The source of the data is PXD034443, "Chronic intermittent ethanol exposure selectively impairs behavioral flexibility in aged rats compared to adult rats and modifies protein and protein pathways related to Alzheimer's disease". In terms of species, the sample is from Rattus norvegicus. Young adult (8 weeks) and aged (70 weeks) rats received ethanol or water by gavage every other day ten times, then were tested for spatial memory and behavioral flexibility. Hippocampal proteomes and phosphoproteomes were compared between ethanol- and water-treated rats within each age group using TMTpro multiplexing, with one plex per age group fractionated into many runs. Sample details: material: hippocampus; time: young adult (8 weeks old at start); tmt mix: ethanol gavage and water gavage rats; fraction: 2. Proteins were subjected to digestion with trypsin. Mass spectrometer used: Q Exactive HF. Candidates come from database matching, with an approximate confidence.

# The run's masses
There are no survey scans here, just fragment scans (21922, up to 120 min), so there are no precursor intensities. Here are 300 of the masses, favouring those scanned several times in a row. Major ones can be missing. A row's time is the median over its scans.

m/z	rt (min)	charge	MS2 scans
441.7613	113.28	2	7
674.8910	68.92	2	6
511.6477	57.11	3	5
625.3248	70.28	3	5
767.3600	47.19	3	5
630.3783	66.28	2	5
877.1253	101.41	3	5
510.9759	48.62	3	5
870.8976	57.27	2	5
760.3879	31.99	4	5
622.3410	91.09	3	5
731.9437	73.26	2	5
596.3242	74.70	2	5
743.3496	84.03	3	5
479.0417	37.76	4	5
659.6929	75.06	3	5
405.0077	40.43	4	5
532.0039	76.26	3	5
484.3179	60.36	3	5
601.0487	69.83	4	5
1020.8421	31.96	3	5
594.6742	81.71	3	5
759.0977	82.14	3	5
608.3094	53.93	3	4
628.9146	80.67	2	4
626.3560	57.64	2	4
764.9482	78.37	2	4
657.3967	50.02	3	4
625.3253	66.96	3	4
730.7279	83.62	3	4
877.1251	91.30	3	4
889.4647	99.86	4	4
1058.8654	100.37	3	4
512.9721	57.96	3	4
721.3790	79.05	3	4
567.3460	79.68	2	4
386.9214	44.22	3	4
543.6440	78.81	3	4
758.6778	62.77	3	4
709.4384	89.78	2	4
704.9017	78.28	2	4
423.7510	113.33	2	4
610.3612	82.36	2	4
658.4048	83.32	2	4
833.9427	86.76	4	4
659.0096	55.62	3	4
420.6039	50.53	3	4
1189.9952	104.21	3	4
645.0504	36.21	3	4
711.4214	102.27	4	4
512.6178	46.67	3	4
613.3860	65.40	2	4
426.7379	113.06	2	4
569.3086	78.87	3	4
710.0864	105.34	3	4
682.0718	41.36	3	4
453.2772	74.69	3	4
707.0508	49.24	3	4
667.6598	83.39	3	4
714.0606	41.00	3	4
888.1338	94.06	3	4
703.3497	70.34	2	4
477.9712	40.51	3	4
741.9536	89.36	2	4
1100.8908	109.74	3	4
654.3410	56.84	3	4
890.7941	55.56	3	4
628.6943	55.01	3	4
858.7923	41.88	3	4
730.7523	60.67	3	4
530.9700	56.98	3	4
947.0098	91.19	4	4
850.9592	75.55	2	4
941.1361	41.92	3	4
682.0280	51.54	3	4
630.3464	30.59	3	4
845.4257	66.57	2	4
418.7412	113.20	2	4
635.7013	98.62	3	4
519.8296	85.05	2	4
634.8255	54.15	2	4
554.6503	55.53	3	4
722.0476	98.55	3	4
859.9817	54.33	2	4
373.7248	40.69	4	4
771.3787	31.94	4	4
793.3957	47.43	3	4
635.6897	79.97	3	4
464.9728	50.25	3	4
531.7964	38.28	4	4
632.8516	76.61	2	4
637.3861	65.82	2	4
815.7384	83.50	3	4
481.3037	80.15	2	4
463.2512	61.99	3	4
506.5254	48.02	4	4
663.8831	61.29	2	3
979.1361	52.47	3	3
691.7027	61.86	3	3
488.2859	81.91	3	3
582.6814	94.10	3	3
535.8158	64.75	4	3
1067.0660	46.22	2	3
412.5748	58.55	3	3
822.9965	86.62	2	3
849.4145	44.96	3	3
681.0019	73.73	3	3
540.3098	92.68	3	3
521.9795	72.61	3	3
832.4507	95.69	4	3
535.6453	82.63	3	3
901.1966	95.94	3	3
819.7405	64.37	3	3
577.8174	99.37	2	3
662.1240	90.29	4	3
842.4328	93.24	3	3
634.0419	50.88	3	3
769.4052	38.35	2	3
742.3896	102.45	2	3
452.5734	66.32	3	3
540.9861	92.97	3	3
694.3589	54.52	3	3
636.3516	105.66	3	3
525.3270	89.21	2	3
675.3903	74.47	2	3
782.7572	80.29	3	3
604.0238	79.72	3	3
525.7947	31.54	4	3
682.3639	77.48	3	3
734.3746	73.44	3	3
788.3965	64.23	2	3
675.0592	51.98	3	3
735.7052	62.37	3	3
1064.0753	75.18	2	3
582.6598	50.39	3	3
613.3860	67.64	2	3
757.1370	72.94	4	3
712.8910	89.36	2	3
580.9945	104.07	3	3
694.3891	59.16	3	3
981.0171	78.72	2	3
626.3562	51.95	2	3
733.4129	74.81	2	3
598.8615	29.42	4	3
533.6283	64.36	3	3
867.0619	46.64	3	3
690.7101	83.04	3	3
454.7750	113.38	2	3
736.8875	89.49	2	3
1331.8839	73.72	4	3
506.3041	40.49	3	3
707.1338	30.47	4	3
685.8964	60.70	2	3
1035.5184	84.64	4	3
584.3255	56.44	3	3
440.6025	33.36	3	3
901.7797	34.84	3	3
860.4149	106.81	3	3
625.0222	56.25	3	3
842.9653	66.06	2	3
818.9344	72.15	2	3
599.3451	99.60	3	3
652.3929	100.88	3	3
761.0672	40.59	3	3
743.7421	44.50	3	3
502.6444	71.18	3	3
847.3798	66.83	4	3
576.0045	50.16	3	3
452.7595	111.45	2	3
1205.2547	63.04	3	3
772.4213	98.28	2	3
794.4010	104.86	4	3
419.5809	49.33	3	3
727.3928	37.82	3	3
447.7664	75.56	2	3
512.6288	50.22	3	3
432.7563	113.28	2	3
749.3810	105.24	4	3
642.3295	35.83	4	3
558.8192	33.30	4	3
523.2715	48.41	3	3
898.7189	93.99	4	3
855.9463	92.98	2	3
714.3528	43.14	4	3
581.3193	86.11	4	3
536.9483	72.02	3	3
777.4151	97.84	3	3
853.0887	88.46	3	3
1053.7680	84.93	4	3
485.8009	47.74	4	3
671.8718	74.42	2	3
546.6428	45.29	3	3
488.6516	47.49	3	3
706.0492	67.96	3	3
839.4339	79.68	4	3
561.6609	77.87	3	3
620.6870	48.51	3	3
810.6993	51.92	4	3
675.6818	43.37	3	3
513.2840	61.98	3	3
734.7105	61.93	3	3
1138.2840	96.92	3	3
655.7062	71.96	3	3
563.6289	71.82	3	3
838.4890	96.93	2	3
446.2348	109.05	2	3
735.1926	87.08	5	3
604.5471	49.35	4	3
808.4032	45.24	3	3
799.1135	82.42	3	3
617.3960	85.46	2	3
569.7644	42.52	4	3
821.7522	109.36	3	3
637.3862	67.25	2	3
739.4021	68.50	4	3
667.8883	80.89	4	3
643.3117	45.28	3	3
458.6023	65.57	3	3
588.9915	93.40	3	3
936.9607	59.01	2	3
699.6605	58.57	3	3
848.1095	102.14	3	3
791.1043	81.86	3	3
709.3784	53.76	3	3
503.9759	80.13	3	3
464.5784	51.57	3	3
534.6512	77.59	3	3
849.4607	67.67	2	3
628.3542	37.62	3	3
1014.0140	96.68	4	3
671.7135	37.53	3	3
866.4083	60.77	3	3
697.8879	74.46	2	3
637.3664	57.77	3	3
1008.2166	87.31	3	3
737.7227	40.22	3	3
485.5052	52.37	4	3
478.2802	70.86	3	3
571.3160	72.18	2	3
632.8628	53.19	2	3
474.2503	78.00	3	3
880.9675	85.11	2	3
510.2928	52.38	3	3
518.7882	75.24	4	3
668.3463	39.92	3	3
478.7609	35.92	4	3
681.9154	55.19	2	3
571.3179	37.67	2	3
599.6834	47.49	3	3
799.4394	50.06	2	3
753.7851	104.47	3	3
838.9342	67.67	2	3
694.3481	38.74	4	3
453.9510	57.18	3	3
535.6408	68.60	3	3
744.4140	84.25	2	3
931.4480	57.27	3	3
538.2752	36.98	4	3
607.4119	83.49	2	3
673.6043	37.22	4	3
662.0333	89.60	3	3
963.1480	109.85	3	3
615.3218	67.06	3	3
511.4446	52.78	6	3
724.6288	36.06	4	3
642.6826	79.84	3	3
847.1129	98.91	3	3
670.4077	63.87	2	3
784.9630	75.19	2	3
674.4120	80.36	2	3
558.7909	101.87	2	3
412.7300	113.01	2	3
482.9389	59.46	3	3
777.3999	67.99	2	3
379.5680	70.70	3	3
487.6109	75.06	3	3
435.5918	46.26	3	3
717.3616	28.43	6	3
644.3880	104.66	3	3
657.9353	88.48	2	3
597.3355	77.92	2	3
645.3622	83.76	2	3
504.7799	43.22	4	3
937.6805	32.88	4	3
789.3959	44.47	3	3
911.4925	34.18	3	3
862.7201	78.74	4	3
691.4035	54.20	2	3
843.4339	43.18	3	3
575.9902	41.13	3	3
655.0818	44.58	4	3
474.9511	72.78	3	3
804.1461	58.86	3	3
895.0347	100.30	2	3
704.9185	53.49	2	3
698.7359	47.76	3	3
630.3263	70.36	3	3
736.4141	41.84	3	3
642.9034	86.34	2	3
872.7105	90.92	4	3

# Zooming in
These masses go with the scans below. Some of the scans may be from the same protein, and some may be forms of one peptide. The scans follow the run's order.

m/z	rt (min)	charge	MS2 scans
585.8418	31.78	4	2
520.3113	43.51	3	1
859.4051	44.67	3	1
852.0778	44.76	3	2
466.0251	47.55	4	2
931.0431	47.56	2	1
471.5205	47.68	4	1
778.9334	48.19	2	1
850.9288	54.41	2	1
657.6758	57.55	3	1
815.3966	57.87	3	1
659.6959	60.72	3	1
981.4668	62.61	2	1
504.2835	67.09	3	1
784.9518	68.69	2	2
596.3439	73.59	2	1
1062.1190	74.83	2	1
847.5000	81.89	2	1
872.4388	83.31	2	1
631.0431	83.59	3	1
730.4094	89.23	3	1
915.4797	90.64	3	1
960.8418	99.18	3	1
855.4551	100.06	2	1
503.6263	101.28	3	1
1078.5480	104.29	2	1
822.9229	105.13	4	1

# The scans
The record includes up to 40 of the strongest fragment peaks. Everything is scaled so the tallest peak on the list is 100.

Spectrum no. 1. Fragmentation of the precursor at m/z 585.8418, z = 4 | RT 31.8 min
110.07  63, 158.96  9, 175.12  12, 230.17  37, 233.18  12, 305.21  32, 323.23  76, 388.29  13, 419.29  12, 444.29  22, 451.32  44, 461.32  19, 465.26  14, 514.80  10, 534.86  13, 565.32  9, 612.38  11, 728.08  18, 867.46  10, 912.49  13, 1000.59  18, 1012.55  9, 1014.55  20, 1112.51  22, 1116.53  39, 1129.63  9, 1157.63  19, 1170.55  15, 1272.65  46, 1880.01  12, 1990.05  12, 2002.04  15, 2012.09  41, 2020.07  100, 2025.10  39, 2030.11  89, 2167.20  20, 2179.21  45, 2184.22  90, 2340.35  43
First choice: (+304.21)-RPAENGVEDQGK(+304.21)K(+304.21) (almost certain, 99%)
Assigned peaks: b9 1272.65; y1 451.32; precursor 2340.35; tag ion 305.21; b1 461.32; b8 1157.63; b6^2 465.26; b6-NH3 912.49; y4^2 534.86; b3-NH3 612.38; b7^2 514.80; a8 1129.63

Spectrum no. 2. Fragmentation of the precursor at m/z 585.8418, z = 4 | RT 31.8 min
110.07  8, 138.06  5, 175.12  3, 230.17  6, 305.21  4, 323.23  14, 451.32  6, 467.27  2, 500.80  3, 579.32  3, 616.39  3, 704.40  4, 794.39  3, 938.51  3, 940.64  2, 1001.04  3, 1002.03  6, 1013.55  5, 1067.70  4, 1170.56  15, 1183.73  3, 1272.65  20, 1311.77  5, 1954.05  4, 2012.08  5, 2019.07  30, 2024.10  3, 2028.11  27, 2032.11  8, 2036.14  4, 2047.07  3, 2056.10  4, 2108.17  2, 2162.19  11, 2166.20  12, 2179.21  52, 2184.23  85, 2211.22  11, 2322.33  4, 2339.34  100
First choice: (+304.21)-RPAENGVEDQGK(+304.21)K(+304.21) (highly likely, 90%)
Assigned peaks: b9 1272.65; y1 451.32; tag ion 305.21; y5 1183.73; b8^2 579.32; y3 940.64

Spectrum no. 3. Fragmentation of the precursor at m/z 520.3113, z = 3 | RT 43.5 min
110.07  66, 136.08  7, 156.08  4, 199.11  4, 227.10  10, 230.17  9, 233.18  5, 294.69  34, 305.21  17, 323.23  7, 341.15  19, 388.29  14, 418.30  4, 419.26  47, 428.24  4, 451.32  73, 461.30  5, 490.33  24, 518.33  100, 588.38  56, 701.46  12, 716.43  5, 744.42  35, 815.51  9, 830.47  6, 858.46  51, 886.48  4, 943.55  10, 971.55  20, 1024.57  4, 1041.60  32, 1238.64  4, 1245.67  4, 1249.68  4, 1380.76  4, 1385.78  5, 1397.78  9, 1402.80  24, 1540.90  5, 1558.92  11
First choice: (+304.21)-NVPENLHK(+304.21) (almost certain, 99%)
Assigned peaks: b2 518.33; y1 451.32; immonium H 110.07; y2 588.38; b5 858.46; b1 419.26; b4 744.42; y2^2 294.69; y6 1041.60; a2 490.33; b6 971.55; int. PEN 341.15; tag ion 305.21; y3 701.46; precursor 1558.92; int. PE 227.10; a6 943.55; y4 815.51; a5 830.47; a4 716.43; int. PE-CO 199.11; y6-NH3 1024.57

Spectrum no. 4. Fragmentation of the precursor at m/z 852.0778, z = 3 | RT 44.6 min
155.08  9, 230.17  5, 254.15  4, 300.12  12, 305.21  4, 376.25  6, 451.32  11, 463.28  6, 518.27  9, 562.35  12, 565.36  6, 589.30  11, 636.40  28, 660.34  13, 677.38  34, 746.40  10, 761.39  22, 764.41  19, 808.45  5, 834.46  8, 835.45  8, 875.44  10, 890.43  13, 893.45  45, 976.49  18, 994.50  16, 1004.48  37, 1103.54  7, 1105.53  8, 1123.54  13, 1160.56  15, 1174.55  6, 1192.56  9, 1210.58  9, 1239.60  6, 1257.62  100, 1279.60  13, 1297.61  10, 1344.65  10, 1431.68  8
First choice: (+304.21)-ASVDSETESSPGVNETAAASGQR (almost certain, 99%)
Assigned peaks: y13 1257.62; b6 893.45; y10 1004.48; b4 677.38; y8 761.39; b5 764.41; b7-H2O 976.49; b7 994.50; y12 1160.56; b8 1123.54; y9 890.43; b10-H2O 1279.60; y7 660.34; b3 562.35; y6 589.30; b6-H2O 875.44; b5-H2O 746.40; b10 1297.61; y14 1344.65; int. PG 155.08; b9 1210.58; b9-H2O 1192.56; y5 518.27; b8-H2O 1105.53; y15 1431.68; y11 1103.54; b2 463.28; y13-H2O 1239.60; b1 376.25; tag ion 305.21; int. PGV 254.15

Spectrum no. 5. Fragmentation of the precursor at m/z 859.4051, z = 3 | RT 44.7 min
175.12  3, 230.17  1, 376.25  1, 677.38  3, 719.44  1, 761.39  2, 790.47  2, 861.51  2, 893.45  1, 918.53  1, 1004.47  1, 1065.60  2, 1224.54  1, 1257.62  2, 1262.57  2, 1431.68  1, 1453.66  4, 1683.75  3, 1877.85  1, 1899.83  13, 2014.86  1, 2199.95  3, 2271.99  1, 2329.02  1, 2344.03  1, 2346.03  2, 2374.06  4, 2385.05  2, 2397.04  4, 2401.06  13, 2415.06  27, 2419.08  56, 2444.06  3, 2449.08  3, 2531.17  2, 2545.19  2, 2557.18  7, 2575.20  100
First choice: (+304.21)-ASVDSETESSPGVNETAAASGQR, carrying a sodium ion in place of a proton (+21.982 Da) at an undetermined site (about even, 40%)
Assigned peaks: y19 1899.83; y17 1683.75; b4 677.38; y1 175.12; y8 761.39; b22-NH3 2385.05; y13 1257.62; y15 1431.68; b6 893.45; b1 376.25; y20 2014.86; y10 1004.47

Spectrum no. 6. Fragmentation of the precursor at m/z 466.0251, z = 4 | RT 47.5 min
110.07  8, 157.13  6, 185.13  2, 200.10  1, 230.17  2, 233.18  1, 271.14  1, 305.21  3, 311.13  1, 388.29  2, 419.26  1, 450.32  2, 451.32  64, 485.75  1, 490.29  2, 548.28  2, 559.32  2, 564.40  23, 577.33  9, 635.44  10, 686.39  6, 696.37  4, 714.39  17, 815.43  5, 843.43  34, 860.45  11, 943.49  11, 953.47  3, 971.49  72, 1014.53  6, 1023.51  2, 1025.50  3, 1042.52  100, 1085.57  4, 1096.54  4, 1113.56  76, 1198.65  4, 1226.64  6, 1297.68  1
First choice: (+304.21)-NASHEQAAIALK(+304.21) (almost certain, 99%)
Assigned peaks: b7 1042.52; b8 1113.56; b6 971.49; y1 451.32; b5 843.43; y2 564.40; b4 714.39; a6 943.49; y3 635.44; b3 577.33; immonium H 110.07; b9 1226.64; a7 1014.53; int. AI-CO 157.13; a4 686.39; a5 815.43; a8 1085.57; b8-NH3 1096.54; a9 1198.65; b4-H2O 696.37; b7-NH3 1025.50; tag ion 305.21; b6-H2O 953.47; b2 490.29; int. AI 185.13; b3-H2O 559.32; b8-H2O^2 548.28; b10 1297.68; int. QAA 271.14; b1 419.26; int. QA 200.10

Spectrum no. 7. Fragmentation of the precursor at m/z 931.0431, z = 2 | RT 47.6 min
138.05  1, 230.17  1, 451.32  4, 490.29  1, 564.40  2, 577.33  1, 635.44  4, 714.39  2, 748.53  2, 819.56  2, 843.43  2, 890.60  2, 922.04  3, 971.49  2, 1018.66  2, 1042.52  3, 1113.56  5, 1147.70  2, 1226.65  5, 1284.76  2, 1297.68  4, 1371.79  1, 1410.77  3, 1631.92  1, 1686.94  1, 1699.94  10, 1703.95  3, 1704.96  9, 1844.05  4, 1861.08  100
The same neutral mass as scan 6, in a different charge state and at about the same time. The peaks in common include that scan's b6, b7, b8, b9, b10, y1, y2 and y3.
First choice: (+304.21)-NASHEQAAIALK(+304.21) (almost certain, 99%)
Assigned peaks: precursor 1861.08; b9 1226.65; b8 1113.56; y3 635.44; b10 1297.68; y1 451.32; b11 1410.77; b7 1042.52; precursor-H2O^2 922.04; b5 843.43; y2 564.40; b6 971.49; y5 819.56; y4 748.53; y9 1284.76; y8 1147.70; y6 890.60; y7 1018.66; b4 714.39; b3 577.33; b2 490.29; y10 1371.79

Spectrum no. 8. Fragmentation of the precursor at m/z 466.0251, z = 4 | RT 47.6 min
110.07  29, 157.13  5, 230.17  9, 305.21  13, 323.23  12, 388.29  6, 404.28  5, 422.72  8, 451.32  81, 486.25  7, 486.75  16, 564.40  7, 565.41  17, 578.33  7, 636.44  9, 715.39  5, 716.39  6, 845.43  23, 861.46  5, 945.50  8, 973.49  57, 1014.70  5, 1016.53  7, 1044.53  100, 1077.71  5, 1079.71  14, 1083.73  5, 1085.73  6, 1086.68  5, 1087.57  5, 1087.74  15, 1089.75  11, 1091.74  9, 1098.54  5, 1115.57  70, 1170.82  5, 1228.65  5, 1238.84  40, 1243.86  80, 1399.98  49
First choice: (+304.21)-NASHEQAAIALK(+304.21) (highly likely, 90%)
Assigned peaks: y1 451.32; immonium H 110.07; tag ion 305.21; y2 564.40; b6^2 486.25

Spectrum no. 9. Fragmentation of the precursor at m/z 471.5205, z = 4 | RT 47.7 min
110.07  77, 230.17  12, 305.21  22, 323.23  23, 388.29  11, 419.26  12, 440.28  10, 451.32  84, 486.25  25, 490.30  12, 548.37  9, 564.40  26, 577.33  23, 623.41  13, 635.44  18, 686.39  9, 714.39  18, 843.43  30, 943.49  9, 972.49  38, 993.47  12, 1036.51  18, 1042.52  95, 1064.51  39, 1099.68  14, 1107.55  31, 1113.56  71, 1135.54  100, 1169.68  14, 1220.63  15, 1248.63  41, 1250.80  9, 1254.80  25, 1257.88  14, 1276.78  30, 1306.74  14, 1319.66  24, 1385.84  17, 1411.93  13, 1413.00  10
Relative to scan 7, the neutral mass is about 21.98 Da heavier. Shared peaks include scan 7's b2, b3, b4, y1, y2 and y3. Moved by the same mass: scan 7's b6 to 993.47, b7 to 1064.51, b8 to 1135.54, b9 to 1248.63, b10 to 1319.66.
First choice: (+304.21)-NASHEQAAIALK(+304.21) with a sodium ion in place of a proton (+21.982 Da); the site is not settled (highly likely, 90%)
Assigned peaks: b8 1135.54; y1 451.32; immonium H 110.07; b9 1248.63; b7 1064.51; a8 1107.55; y2 564.40; b10 1319.66; b3 577.33; tag ion 305.21; y3 635.44; a7 1036.51; b4 714.39; a9 1220.63; y8 1169.68; y9 1306.74; b1 419.26; b6 993.47; b2 490.30; a4 686.39

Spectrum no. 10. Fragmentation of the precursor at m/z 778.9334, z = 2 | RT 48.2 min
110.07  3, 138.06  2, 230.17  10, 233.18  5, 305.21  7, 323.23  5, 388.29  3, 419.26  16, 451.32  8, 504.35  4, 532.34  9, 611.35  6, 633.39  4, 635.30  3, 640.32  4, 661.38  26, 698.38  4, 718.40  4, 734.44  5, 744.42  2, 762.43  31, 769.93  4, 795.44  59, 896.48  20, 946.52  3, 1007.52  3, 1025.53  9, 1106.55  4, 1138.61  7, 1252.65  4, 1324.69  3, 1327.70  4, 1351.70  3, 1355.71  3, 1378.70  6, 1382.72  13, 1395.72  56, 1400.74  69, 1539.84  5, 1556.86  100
First choice: (+304.21)-NLETPSC(+57.02)K(+304.21) (almost certain, 99%)
Assigned peaks: precursor 1556.86; y4 795.44; b4 762.43; b3 661.38; y5 896.48; b1 419.26; y6 1025.53; b2 532.34; y1 451.32; tag ion 305.21; y7 1138.61; y2 611.35; a4 734.44; precursor-H2O^2 769.93; y3 698.38; a3 633.39; a2 504.35; b7 1106.55; b6 946.52; y6-H2O 1007.52; b4-H2O 744.42

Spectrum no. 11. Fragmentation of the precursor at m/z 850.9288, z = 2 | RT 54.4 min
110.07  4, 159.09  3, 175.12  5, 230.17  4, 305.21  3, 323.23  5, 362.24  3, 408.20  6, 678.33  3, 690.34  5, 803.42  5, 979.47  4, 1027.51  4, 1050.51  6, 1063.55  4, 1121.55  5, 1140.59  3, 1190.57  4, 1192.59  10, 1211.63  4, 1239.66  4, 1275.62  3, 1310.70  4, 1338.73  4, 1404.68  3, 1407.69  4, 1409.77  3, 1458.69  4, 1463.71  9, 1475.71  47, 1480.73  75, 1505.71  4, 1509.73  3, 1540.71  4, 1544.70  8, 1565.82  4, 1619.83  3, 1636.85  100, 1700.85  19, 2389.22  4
First choice: (+304.21)-GM(+15.99)AAAGNYAWVNR (highly likely, 90%)
Assigned peaks: precursor 1700.85; y11 1192.59; y9 1050.51; y10 1121.55; y1 175.12; b9-CH4SO 1063.55; y8 979.47; immonium W 159.09; tag ion 305.21; y12-CH4SO 1275.62; b1 362.24

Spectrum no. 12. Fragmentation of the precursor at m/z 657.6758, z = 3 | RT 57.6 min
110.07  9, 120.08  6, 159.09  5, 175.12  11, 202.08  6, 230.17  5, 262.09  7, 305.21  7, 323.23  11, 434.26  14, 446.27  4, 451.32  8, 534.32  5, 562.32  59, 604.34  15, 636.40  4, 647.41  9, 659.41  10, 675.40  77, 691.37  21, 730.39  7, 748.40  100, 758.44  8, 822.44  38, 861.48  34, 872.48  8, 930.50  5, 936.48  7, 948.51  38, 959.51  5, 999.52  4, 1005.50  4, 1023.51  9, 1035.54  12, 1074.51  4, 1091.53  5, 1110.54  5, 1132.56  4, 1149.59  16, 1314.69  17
First choice: (+304.21)-EQLM(+15.99)NSSLGSGTASLR (almost certain, 99%)
Assigned peaks: y8 748.40; b3 675.40; b2 562.32; y10 948.51; b4 822.44; y9 861.48; y7 691.37; y12 1149.59; y6 604.34; b1 434.26; y11 1035.54; y1 175.12; b6 1023.51; a3 647.41; b5-CH4SO 872.48; b4-CH4SO 758.44; int. M(+15.99)N 262.09; y8-H2O 730.39; b5 936.48; tag ion 305.21; int. NS 202.08; b6-CH4SO 959.51; y10-H2O 930.50; a2 534.32; b7 1110.54; y4 446.27; b6-H2O 1005.50; y12-NH3 1132.56

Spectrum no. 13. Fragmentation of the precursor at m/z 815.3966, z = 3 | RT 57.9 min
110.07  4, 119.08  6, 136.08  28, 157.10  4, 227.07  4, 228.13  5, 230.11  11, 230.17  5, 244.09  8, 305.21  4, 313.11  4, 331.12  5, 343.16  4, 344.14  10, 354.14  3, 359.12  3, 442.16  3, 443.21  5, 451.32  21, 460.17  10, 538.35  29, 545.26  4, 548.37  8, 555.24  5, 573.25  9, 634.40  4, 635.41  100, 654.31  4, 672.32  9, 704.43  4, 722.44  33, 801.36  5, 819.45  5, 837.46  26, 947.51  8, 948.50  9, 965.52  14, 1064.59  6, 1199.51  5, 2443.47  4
First choice: TQDDLVEQNSSYVQDSPSK(+304.21) (almost certain, 99%)
Assigned peaks: y3 635.41; y4 722.44; y2 538.35; immonium Y 136.08; y5 837.46; y1 451.32; y6 965.52; b2 230.11; b4 460.17; y6-NH3 948.50; b5 573.25; b6 672.32; int. QD 244.09; y6-H2O 947.51; y7 1064.59; y5-H2O 819.45; b11-H2O 1199.51; b7 801.36; int. VQ 228.13; int. DDLV 443.21; int. QDS 331.12; b5-H2O 555.24; b6-H2O 654.31; a5 545.26; tag ion 305.21; int. QDS-H2O 313.11; int. VQD 343.16; y4-H2O 704.43; b4-H2O 442.16; int. QDD 359.12

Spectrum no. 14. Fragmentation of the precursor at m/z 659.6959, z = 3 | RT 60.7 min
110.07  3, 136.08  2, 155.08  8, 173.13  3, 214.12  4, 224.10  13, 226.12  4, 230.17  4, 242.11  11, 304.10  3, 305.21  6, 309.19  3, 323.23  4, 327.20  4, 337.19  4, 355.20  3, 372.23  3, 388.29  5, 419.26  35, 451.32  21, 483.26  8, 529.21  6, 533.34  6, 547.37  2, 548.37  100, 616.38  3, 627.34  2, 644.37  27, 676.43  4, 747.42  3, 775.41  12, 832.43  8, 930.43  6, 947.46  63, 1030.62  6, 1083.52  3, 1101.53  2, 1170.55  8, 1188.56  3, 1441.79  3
First choice: (+304.21)-NPQMGDPGSLQPK(+304.21) (almost certain, 99%)
Assigned peaks: y2 548.37; b6 947.46; b1 419.26; b3 644.37; y1 451.32; int. PGS-H2O 224.10; b4 775.41; int. PGS 242.11; int. PG 155.08; int. PGSLQ 483.26; b5 832.43; b9-H2O 1170.55; tag ion 305.21; int. PQMGD 529.21; b6-NH3 930.43; y7 1030.62; int. PQ 226.12; y3 676.43; a3 616.38; b9 1188.56; int. PGSL 355.20; int. MGD 304.10; b8-H2O 1083.52; a4 747.42; b3-NH3 627.34; b8 1101.53

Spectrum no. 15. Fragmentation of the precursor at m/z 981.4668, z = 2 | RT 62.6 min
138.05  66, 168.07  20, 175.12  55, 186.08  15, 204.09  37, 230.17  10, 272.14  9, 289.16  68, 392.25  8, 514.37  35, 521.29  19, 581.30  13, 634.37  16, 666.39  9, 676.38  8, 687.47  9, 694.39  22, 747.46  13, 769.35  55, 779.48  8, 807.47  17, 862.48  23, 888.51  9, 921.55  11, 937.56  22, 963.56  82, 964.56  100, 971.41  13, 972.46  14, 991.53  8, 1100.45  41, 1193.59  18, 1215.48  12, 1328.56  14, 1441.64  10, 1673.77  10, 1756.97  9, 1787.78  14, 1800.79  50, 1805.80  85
First choice: (+304.21)-SEILDESDTYTDNR (almost certain, 99%)
Assigned peaks: y2 289.16; y6 769.35; y1 175.12; y9 1100.45; b5 862.48; b2 521.29; b8 1193.59; b3 634.37; precursor-H2O^2 972.46; y11 1328.56; y8 971.41; b4 747.46; y10 1215.48; b12 1673.77; y12 1441.64; y2-NH3 272.14; b6 991.53; b1 392.25

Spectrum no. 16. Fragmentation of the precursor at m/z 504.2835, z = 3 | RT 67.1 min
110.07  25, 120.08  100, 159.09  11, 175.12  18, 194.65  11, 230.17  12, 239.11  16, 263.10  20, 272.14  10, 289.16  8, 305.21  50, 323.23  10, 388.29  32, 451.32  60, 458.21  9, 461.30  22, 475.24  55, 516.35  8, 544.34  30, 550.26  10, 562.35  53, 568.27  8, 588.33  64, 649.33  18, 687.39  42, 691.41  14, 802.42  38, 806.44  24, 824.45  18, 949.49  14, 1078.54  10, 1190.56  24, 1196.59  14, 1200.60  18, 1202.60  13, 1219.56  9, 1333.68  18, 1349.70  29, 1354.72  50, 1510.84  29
First choice: no peptide assigned

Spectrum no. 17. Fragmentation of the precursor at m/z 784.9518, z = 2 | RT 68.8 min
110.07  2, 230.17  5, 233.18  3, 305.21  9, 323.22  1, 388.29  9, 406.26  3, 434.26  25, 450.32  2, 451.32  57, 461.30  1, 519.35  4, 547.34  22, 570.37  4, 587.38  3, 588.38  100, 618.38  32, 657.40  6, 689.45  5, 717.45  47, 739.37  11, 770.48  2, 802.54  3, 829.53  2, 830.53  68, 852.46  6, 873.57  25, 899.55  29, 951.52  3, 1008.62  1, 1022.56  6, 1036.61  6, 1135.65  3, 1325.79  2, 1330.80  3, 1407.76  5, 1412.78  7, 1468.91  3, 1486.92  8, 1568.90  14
First choice: (+304.21)-EIAVLC(+47.98)HK(+304.21) (highly likely, 90%)
Assigned peaks: y2 588.38; b5 830.53; y1 451.32; b4 717.45; b3 618.38; b1 434.26; b2 547.34; precursor 1568.90; y3 739.37; tag ion 305.21; y6 1022.56; y4 852.46; a4 689.45; y2-H2O 570.37; a2 519.35; y5 951.52; a5 802.54; a1 406.26; y7 1135.65; immonium H 110.07

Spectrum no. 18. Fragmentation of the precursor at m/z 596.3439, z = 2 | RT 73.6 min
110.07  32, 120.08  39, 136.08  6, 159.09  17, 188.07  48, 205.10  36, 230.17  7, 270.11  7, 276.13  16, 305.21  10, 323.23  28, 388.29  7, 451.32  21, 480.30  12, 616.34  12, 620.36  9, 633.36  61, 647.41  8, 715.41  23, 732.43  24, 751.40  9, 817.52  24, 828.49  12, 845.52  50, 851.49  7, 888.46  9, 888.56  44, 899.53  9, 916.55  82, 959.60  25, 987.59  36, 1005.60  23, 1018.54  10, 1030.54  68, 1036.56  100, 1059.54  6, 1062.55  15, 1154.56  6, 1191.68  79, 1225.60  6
First choice: (+304.21)-RGDVLAAW (almost certain, 99%)
Assigned peaks: b6 916.55; precursor 1191.68; b3 633.36; b5 845.52; a6 888.56; b7 987.59; y1 205.10; a7 959.60; a5 817.52; b4 732.43; b4-NH3 715.41; immonium W 159.09; y2 276.13; b5-NH3 828.49; b3-NH3 616.34; tag ion 305.21; b6-NH3 899.53

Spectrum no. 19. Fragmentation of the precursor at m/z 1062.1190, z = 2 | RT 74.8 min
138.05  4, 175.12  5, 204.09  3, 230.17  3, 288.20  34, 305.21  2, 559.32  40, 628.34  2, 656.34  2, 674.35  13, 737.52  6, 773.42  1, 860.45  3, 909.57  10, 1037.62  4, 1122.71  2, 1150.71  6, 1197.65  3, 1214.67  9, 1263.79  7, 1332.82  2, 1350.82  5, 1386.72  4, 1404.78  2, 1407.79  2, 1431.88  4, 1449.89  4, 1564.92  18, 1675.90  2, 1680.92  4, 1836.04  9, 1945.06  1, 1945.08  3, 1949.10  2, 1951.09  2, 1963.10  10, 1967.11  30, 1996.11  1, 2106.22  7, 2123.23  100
First choice: (+304.21)-K(+304.21)GDQILSVN(+0.98)GVDLR (almost certain, 99%)
Assigned peaks: precursor 2123.23; y5 559.32; y2 288.20; b9 1564.92; y6 674.35; b3 909.57; b12 1836.04; y11 1214.67; b6 1263.79; b1 737.52; b5 1150.71; y1 175.12; b7 1350.82; y13 1386.72; b8 1449.89; b4 1037.62; b8-H2O 1431.88; y8 860.45; y11-NH3 1197.65; b7-H2O 1332.82; tag ion 305.21; a5 1122.71; y6-H2O 656.34; y7 773.42

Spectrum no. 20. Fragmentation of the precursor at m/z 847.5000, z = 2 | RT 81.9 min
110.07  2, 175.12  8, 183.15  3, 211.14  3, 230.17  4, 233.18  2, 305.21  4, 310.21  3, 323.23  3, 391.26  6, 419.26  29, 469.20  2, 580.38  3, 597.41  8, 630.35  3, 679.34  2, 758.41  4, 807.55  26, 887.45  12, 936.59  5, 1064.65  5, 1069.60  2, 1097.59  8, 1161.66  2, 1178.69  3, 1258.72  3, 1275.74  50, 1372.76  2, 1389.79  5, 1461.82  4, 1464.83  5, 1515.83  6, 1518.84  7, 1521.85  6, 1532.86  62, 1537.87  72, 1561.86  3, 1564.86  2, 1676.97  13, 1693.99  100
First choice: (+304.21)-NPNQEPIPIVLR (almost certain, 99%)
Assigned peaks: precursor 1693.99; y11 1275.74; b1 419.26; y7 807.55; b5 887.45; y5 597.41; b7 1097.59; y1 175.12; a1 391.26; y8 936.59; y9 1064.65; b4 758.41; tag ion 305.21; y5-NH3 580.38; y10 1178.69; int. PIV 310.21; b3 630.35; y11-NH3 1258.72; int. PNQE 469.20; y10-NH3 1161.66; int. PNQEPI 679.34; a7 1069.60

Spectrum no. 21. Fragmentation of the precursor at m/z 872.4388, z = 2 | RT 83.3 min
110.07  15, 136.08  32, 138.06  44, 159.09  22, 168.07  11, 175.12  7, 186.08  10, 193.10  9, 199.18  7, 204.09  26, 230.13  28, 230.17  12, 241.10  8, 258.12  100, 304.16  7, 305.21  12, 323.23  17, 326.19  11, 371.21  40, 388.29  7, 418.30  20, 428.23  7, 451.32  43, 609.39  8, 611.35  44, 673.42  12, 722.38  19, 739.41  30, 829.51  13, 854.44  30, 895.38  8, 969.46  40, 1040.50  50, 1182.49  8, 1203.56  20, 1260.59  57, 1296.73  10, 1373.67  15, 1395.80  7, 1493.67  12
First choice: WALLGYADDQC(+57.02)K(+304.21) (almost certain, 99%)
Assigned peaks: b2 258.12; y8 1260.59; y6 1040.50; y2 611.35; y1 451.32; y5 969.46; b3 371.21; immonium Y 136.08; y3 739.41; y4 854.44; a2 230.13; immonium W 159.09; y7 1203.56; y3-NH3 722.38; y9 1373.67; tag ion 305.21

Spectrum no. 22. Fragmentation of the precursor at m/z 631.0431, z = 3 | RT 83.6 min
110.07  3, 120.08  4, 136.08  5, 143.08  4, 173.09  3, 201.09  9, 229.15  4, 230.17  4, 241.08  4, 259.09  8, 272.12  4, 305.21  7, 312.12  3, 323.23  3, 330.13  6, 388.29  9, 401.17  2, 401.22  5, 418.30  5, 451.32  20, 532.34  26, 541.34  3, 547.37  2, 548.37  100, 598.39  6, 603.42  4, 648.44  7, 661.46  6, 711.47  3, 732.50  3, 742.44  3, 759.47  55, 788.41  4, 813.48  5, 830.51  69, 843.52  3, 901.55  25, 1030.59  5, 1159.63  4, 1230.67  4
First choice: (+304.21)-LNVQAAEEALPK(+304.21) (almost certain, 99%)
Assigned peaks: y2 548.37; b5 830.51; b4 759.47; b2 532.34; b6 901.55; y1 451.32; int. AE 201.09; int. EE 259.09; tag ion 305.21; int. AEE 330.13; y3 661.46; b1 418.30; b7 1030.59; b5-NH3 813.48; int. AAE 272.12; a3 603.42; int. EE-H2O 241.08; int. AA 143.08; b8 1159.63; b9 1230.67; b4-NH3 742.44; y4 732.50; int. AE-CO 173.09; int. AEE-H2O 312.12; int. AAEE 401.17

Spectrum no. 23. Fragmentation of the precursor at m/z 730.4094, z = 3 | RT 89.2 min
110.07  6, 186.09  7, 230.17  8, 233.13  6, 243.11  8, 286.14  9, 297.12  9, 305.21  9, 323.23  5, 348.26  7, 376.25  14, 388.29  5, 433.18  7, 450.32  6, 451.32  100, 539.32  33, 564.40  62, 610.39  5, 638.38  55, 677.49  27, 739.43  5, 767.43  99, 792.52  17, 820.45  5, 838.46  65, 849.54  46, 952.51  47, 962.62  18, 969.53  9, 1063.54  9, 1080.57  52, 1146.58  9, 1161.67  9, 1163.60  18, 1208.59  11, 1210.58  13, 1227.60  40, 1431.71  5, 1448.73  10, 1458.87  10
First choice: (+304.21)-AYVEANQM(+15.99)LGDLIK(+304.21) (almost certain, 99%)
Assigned peaks: y1 451.32; b4 767.43; b5 838.46; y2 564.40; b3 638.38; b7 1080.57; b6 952.51; y5 849.54; b8 1227.60; b2 539.32; y3 677.49; b8-CH4SO 1163.60; y6 962.62; y4 792.52; b1 376.25; b8-NH3 1210.58; b11-CH4SO 1448.73; int. LGD 286.14; tag ion 305.21; b7-NH3 1063.54; int. NQ 243.11; int. M(+15.99)LGD 433.18; int. AN 186.09; a1 348.26; b5-H2O 820.45; a3 610.39; a4 739.43

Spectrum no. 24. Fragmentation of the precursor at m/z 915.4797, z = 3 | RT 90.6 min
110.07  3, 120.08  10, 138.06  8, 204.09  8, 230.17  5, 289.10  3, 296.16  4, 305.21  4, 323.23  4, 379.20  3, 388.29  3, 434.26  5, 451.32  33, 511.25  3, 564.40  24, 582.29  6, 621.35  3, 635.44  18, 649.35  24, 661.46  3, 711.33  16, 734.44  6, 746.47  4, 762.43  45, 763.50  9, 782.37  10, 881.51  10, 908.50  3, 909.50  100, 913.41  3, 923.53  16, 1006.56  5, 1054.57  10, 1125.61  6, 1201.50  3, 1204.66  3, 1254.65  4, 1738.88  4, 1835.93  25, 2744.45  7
First choice: (+304.21)-ESQIFPPTTGGAEAMC(+57.02)QALK(+304.21) (almost certain, 99%)
Assigned peaks: b5 909.50; b4 762.43; y1 451.32; y15 1835.93; b3 649.35; y2 564.40; y3 635.44; y5 923.53; immonium F 120.08; a5 881.51; y6 1054.57; y4 763.50; y7 1125.61; a4 734.44; b1 434.26; b6 1006.56; tag ion 305.21; int. PPT 296.16; y8 1254.65; y14 1738.88; y4-NH3 746.47; int. C(+57.02)Q 289.10; int. PPTTGG 511.25; b8 1204.66; a3 621.35

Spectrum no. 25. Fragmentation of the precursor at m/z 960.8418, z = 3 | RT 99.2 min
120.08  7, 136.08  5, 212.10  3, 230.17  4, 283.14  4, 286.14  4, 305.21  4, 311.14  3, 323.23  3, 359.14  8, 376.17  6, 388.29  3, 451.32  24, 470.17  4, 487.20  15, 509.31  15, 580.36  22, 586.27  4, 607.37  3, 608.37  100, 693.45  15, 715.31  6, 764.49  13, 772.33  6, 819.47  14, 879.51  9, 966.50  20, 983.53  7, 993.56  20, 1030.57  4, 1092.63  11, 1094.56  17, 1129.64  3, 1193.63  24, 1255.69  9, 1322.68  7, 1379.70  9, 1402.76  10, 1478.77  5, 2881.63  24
First choice: (+304.21)-GFVPNM(+15.99)QVEGVFYVNDALEK(+304.21) (almost certain, 99%)
Assigned peaks: b3 608.37; y1 451.32; b8 1193.63; y2 580.36; b6 966.50; y6 993.56; b7 1094.56; y3 693.45; int. PNM(+15.99)Q 487.20; b2 509.31; b5 819.47; y4 764.49; y7 1092.63; y9 1402.76; y8 1255.69; y5 879.51; b10 1379.70; int. PNM(+15.99) 359.14; b9 1322.68; immonium F 120.08; int. PNM(+15.99)QVE 715.31; b11 1478.77; immonium Y 136.08; int. PNM(+15.99)QV 586.27; b7-CH4SO 1030.57; tag ion 305.21; int. VEG 286.14; int. FY-CO 283.14; int. PN 212.10; int. FY 311.14; b8-CH4SO 1129.64

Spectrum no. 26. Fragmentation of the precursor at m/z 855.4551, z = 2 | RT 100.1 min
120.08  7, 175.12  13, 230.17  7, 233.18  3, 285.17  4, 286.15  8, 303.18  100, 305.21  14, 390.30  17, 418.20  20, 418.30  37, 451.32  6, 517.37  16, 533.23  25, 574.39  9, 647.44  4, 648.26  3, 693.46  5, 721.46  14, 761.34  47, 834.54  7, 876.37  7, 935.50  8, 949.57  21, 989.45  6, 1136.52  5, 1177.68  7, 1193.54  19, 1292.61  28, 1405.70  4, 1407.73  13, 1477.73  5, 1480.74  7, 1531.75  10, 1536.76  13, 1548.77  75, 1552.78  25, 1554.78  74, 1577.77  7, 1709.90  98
First choice: (+304.21)-IVGFLDLDDDQR (almost certain, 99%)
Assigned peaks: y2 303.18; precursor 1709.90; y6 761.34; b1 418.30; y11 1292.61; y4 533.23; b6 949.57; y3 418.20; y10 1193.54; a1 390.30; b2 517.37; tag ion 305.21; b4 721.46; b10 1407.73; y1 175.12; b3 574.39; y2-NH3 286.15; immonium F 120.08; b5 834.54; b8 1177.68; y7 876.37; y8 989.45; a4 693.46; y9 1136.52; y2-H2O 285.17; y5 648.26

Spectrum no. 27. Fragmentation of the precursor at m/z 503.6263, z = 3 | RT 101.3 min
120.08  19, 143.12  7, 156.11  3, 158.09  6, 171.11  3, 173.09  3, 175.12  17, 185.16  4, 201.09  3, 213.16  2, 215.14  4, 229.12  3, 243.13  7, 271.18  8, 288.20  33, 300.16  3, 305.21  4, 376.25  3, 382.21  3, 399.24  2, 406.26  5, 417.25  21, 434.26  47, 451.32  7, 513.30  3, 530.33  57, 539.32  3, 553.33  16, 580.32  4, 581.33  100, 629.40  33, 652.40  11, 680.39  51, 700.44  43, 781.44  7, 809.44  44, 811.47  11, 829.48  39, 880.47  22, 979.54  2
First choice: (+304.21)-EFVEAVLELR (almost certain, 99%)
Assigned peaks: b2 581.33; y4 530.33; b3 680.39; b1 434.26; b4 809.44; y6 700.44; y7 829.48; y2 288.20; y5 629.40; b5 880.47; y3 417.25; immonium F 120.08; y1 175.12; a2 553.33; y7-H2O 811.47; a3 652.40; y2-NH3 271.18; int. LE 243.13; a4 781.44; int. AV-CO 143.12; y1-NH3 158.09; a1 406.26; int. LE-CO 215.14; int. VL-CO 185.16; tag ion 305.21; int. EA 201.09; y4-NH3 513.30; int. VE 229.12; int. EA-CO 173.09; int. AV 171.11; int. VEA 300.16; int. VL 213.16; y3-H2O 399.24; b6 979.54

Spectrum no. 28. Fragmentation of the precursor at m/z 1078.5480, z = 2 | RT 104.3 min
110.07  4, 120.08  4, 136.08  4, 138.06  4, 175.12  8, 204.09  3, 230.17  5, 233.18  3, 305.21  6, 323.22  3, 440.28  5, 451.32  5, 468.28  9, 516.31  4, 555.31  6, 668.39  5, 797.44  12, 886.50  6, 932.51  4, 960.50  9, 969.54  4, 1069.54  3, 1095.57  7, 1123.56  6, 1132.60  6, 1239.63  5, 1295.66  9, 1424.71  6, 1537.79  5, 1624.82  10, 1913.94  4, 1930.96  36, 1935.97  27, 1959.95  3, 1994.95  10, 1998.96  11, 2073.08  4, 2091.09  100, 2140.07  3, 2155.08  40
First choice: (+304.21)-YSLEYYM(+15.99)GLAEELVR (almost certain, 99%)
Assigned peaks: b4 797.44; y14-CH4SO 1624.82; y11-CH4SO 1295.66; b1 468.28; b5 960.50; y1 175.12; a6 1095.57; y12-CH4SO 1424.71; y8 886.50; b6 1123.56; tag ion 305.21; y10-CH4SO 1132.60; b2 555.31; a1 440.28; b3 668.39; y13-CH4SO 1537.79; y4 516.31; immonium Y 136.08; y9-CH4SO 969.54; a5 932.51; precursor-H2O^2 1069.54

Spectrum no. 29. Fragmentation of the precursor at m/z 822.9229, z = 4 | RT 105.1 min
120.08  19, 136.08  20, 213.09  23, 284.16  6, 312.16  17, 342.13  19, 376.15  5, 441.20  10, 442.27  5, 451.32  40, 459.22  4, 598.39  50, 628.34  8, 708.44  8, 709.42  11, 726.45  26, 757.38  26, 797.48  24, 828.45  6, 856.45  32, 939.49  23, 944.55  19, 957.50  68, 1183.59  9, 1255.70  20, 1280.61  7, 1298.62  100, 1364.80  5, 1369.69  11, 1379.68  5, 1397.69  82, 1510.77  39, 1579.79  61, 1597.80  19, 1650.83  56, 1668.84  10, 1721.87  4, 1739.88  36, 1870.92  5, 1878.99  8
First choice: (+304.21)-HGEEVTPEDVLSAAMYPDVFAQFK(+304.21) (almost certain, 99%)
Assigned peaks: b9 1298.62; b10 1397.69; b6 957.50; b12-H2O 1579.79; b13-H2O 1650.83; y2 598.39; y1 451.32; b11 1510.77; b14 1739.88; b5 856.45; y3 726.45; b4 757.38; y4 797.48; b6-H2O 939.49; int. PD 213.09; y8 1255.70; immonium Y 136.08; b12 1597.80; int. PED 342.13; immonium F 120.08; y5 944.55; int. PDV 312.16; y3-NH3 709.42; a10 1369.69; b13 1668.84; int. PEDV 441.20; b8 1183.59; b3 628.34; y3-H2O 708.44; b9-H2O 1280.61; a5 828.45; b15 1870.92; int. YPD 376.15; b1 442.27; b10-H2O 1379.68; b14-H2O 1721.87; int. PDVF 459.22

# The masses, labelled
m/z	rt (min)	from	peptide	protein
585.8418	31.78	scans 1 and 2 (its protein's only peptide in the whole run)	(+304.21)-RPAENGVEDQGK(+304.21)K(+304.21)	Rpf2 (rests on one peptide)
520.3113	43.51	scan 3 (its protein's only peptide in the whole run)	(+304.21)-NVPENLHK(+304.21)	Lactb2 (rests on one peptide)
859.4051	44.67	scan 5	(+304.21)-ASVDSETESSPGVNETAAASGQR and a sodium ion in place of a proton (+21.982 Da), position not fixed by the fragments (only a guess)	Rnmt, if the peptide is right
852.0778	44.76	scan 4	(+304.21)-ASVDSETESSPGVNETAAASGQR	Rnmt
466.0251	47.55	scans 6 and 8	(+304.21)-NASHEQAAIALK(+304.21)	Dlg4
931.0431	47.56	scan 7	(+304.21)-NASHEQAAIALK(+304.21)	Dlg4
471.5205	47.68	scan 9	(+304.21)-NASHEQAAIALK(+304.21) plus a sodium ion in place of a proton (+21.982 Da), site not determined	Dlg4
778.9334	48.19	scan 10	(+304.21)-NLETPSC(+57.02)K(+304.21)	Ak2
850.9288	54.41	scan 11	(+304.21)-GM(+15.99)AAAGNYAWVNR	Rtcb
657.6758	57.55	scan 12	(+304.21)-EQLM(+15.99)NSSLGSGTASLR	Dlg4
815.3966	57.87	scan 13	TQDDLVEQNSSYVQDSPSK(+304.21)	Rnmt
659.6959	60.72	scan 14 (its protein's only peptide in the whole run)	(+304.21)-NPQMGDPGSLQPK(+304.21)	Fnbp1l (rests on one peptide)
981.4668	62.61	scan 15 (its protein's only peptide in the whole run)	(+304.21)-SEILDESDTYTDNR	Cnnm4 (rests on one peptide)
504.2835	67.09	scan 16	no label	-
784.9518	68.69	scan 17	(+304.21)-EIAVLC(+47.98)HK(+304.21)	Amph
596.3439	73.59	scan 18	(+304.21)-RGDVLAAW	Gpd2
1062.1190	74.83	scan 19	(+304.21)-K(+304.21)GDQILSVN(+0.98)GVDLR	Dlg4
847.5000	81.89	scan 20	(+304.21)-NPNQEPIPIVLR	Arhgap1
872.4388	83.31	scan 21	WALLGYADDQC(+57.02)K(+304.21)	Glod4
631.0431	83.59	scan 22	(+304.21)-LNVQAAEEALPK(+304.21)	Gpd2
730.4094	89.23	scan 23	(+304.21)-AYVEANQM(+15.99)LGDLIK(+304.21)	Pc
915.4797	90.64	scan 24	(+304.21)-ESQIFPPTTGGAEAMC(+57.02)QALK(+304.21)	Nubp1
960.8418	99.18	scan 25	(+304.21)-GFVPNM(+15.99)QVEGVFYVNDALEK(+304.21)	Rtcb
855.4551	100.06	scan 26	(+304.21)-IVGFLDLDDDQR	Arhgap1
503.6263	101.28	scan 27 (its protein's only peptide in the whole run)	(+304.21)-EFVEAVLELR	Macroh2a1 (rests on one peptide)
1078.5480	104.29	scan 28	(+304.21)-YSLEYYM(+15.99)GLAEELVR	Pc
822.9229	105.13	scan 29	(+304.21)-HGEEVTPEDVLSAAMYPDVFAQFK(+304.21)	Pc

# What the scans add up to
- Scans 4 and 13: 2 peptides of mRNA cap guanine-N(7) methyltransferase (Rnmt, Q5U2U7). These scans cover residues 7-29 and 43-61 of its 461 residues. Scan 5 may belong here too.
- Scans 6, 7, 8, 9, 12 and 19: 3 peptides of Disks large homolog 4 (Dlg4, P31016). These scans cover residues 355-380 and 409-424 of its 724 residues.
- Scans 11 and 25: 2 peptides of RNA-splicing ligase RtcB homolog (Rtcb, Q6AYT3). These scans cover residues 25-44 and 309-321 of its 505 residues.
- Scans 18 and 22: 2 peptides of Glycerol-3-phosphate dehydrogenase, mitochondrial (Gpd2, P35571). These scans cover residues 391-398 and 561-572 of its 727 residues.
- Scans 20 and 26: 2 peptides of Rho GTPase activating protein 1 (Arhgap1, A0A0G2JYR5). These scans cover residues 349-360 and 434-445 of its 535 residues.
- Scans 23, 28 and 29: 3 peptides of Pyruvate carboxylase, mitochondrial (Pc, P52873). These scans cover residues 718-732, 893-906 and 998-1021 of its 1178 residues.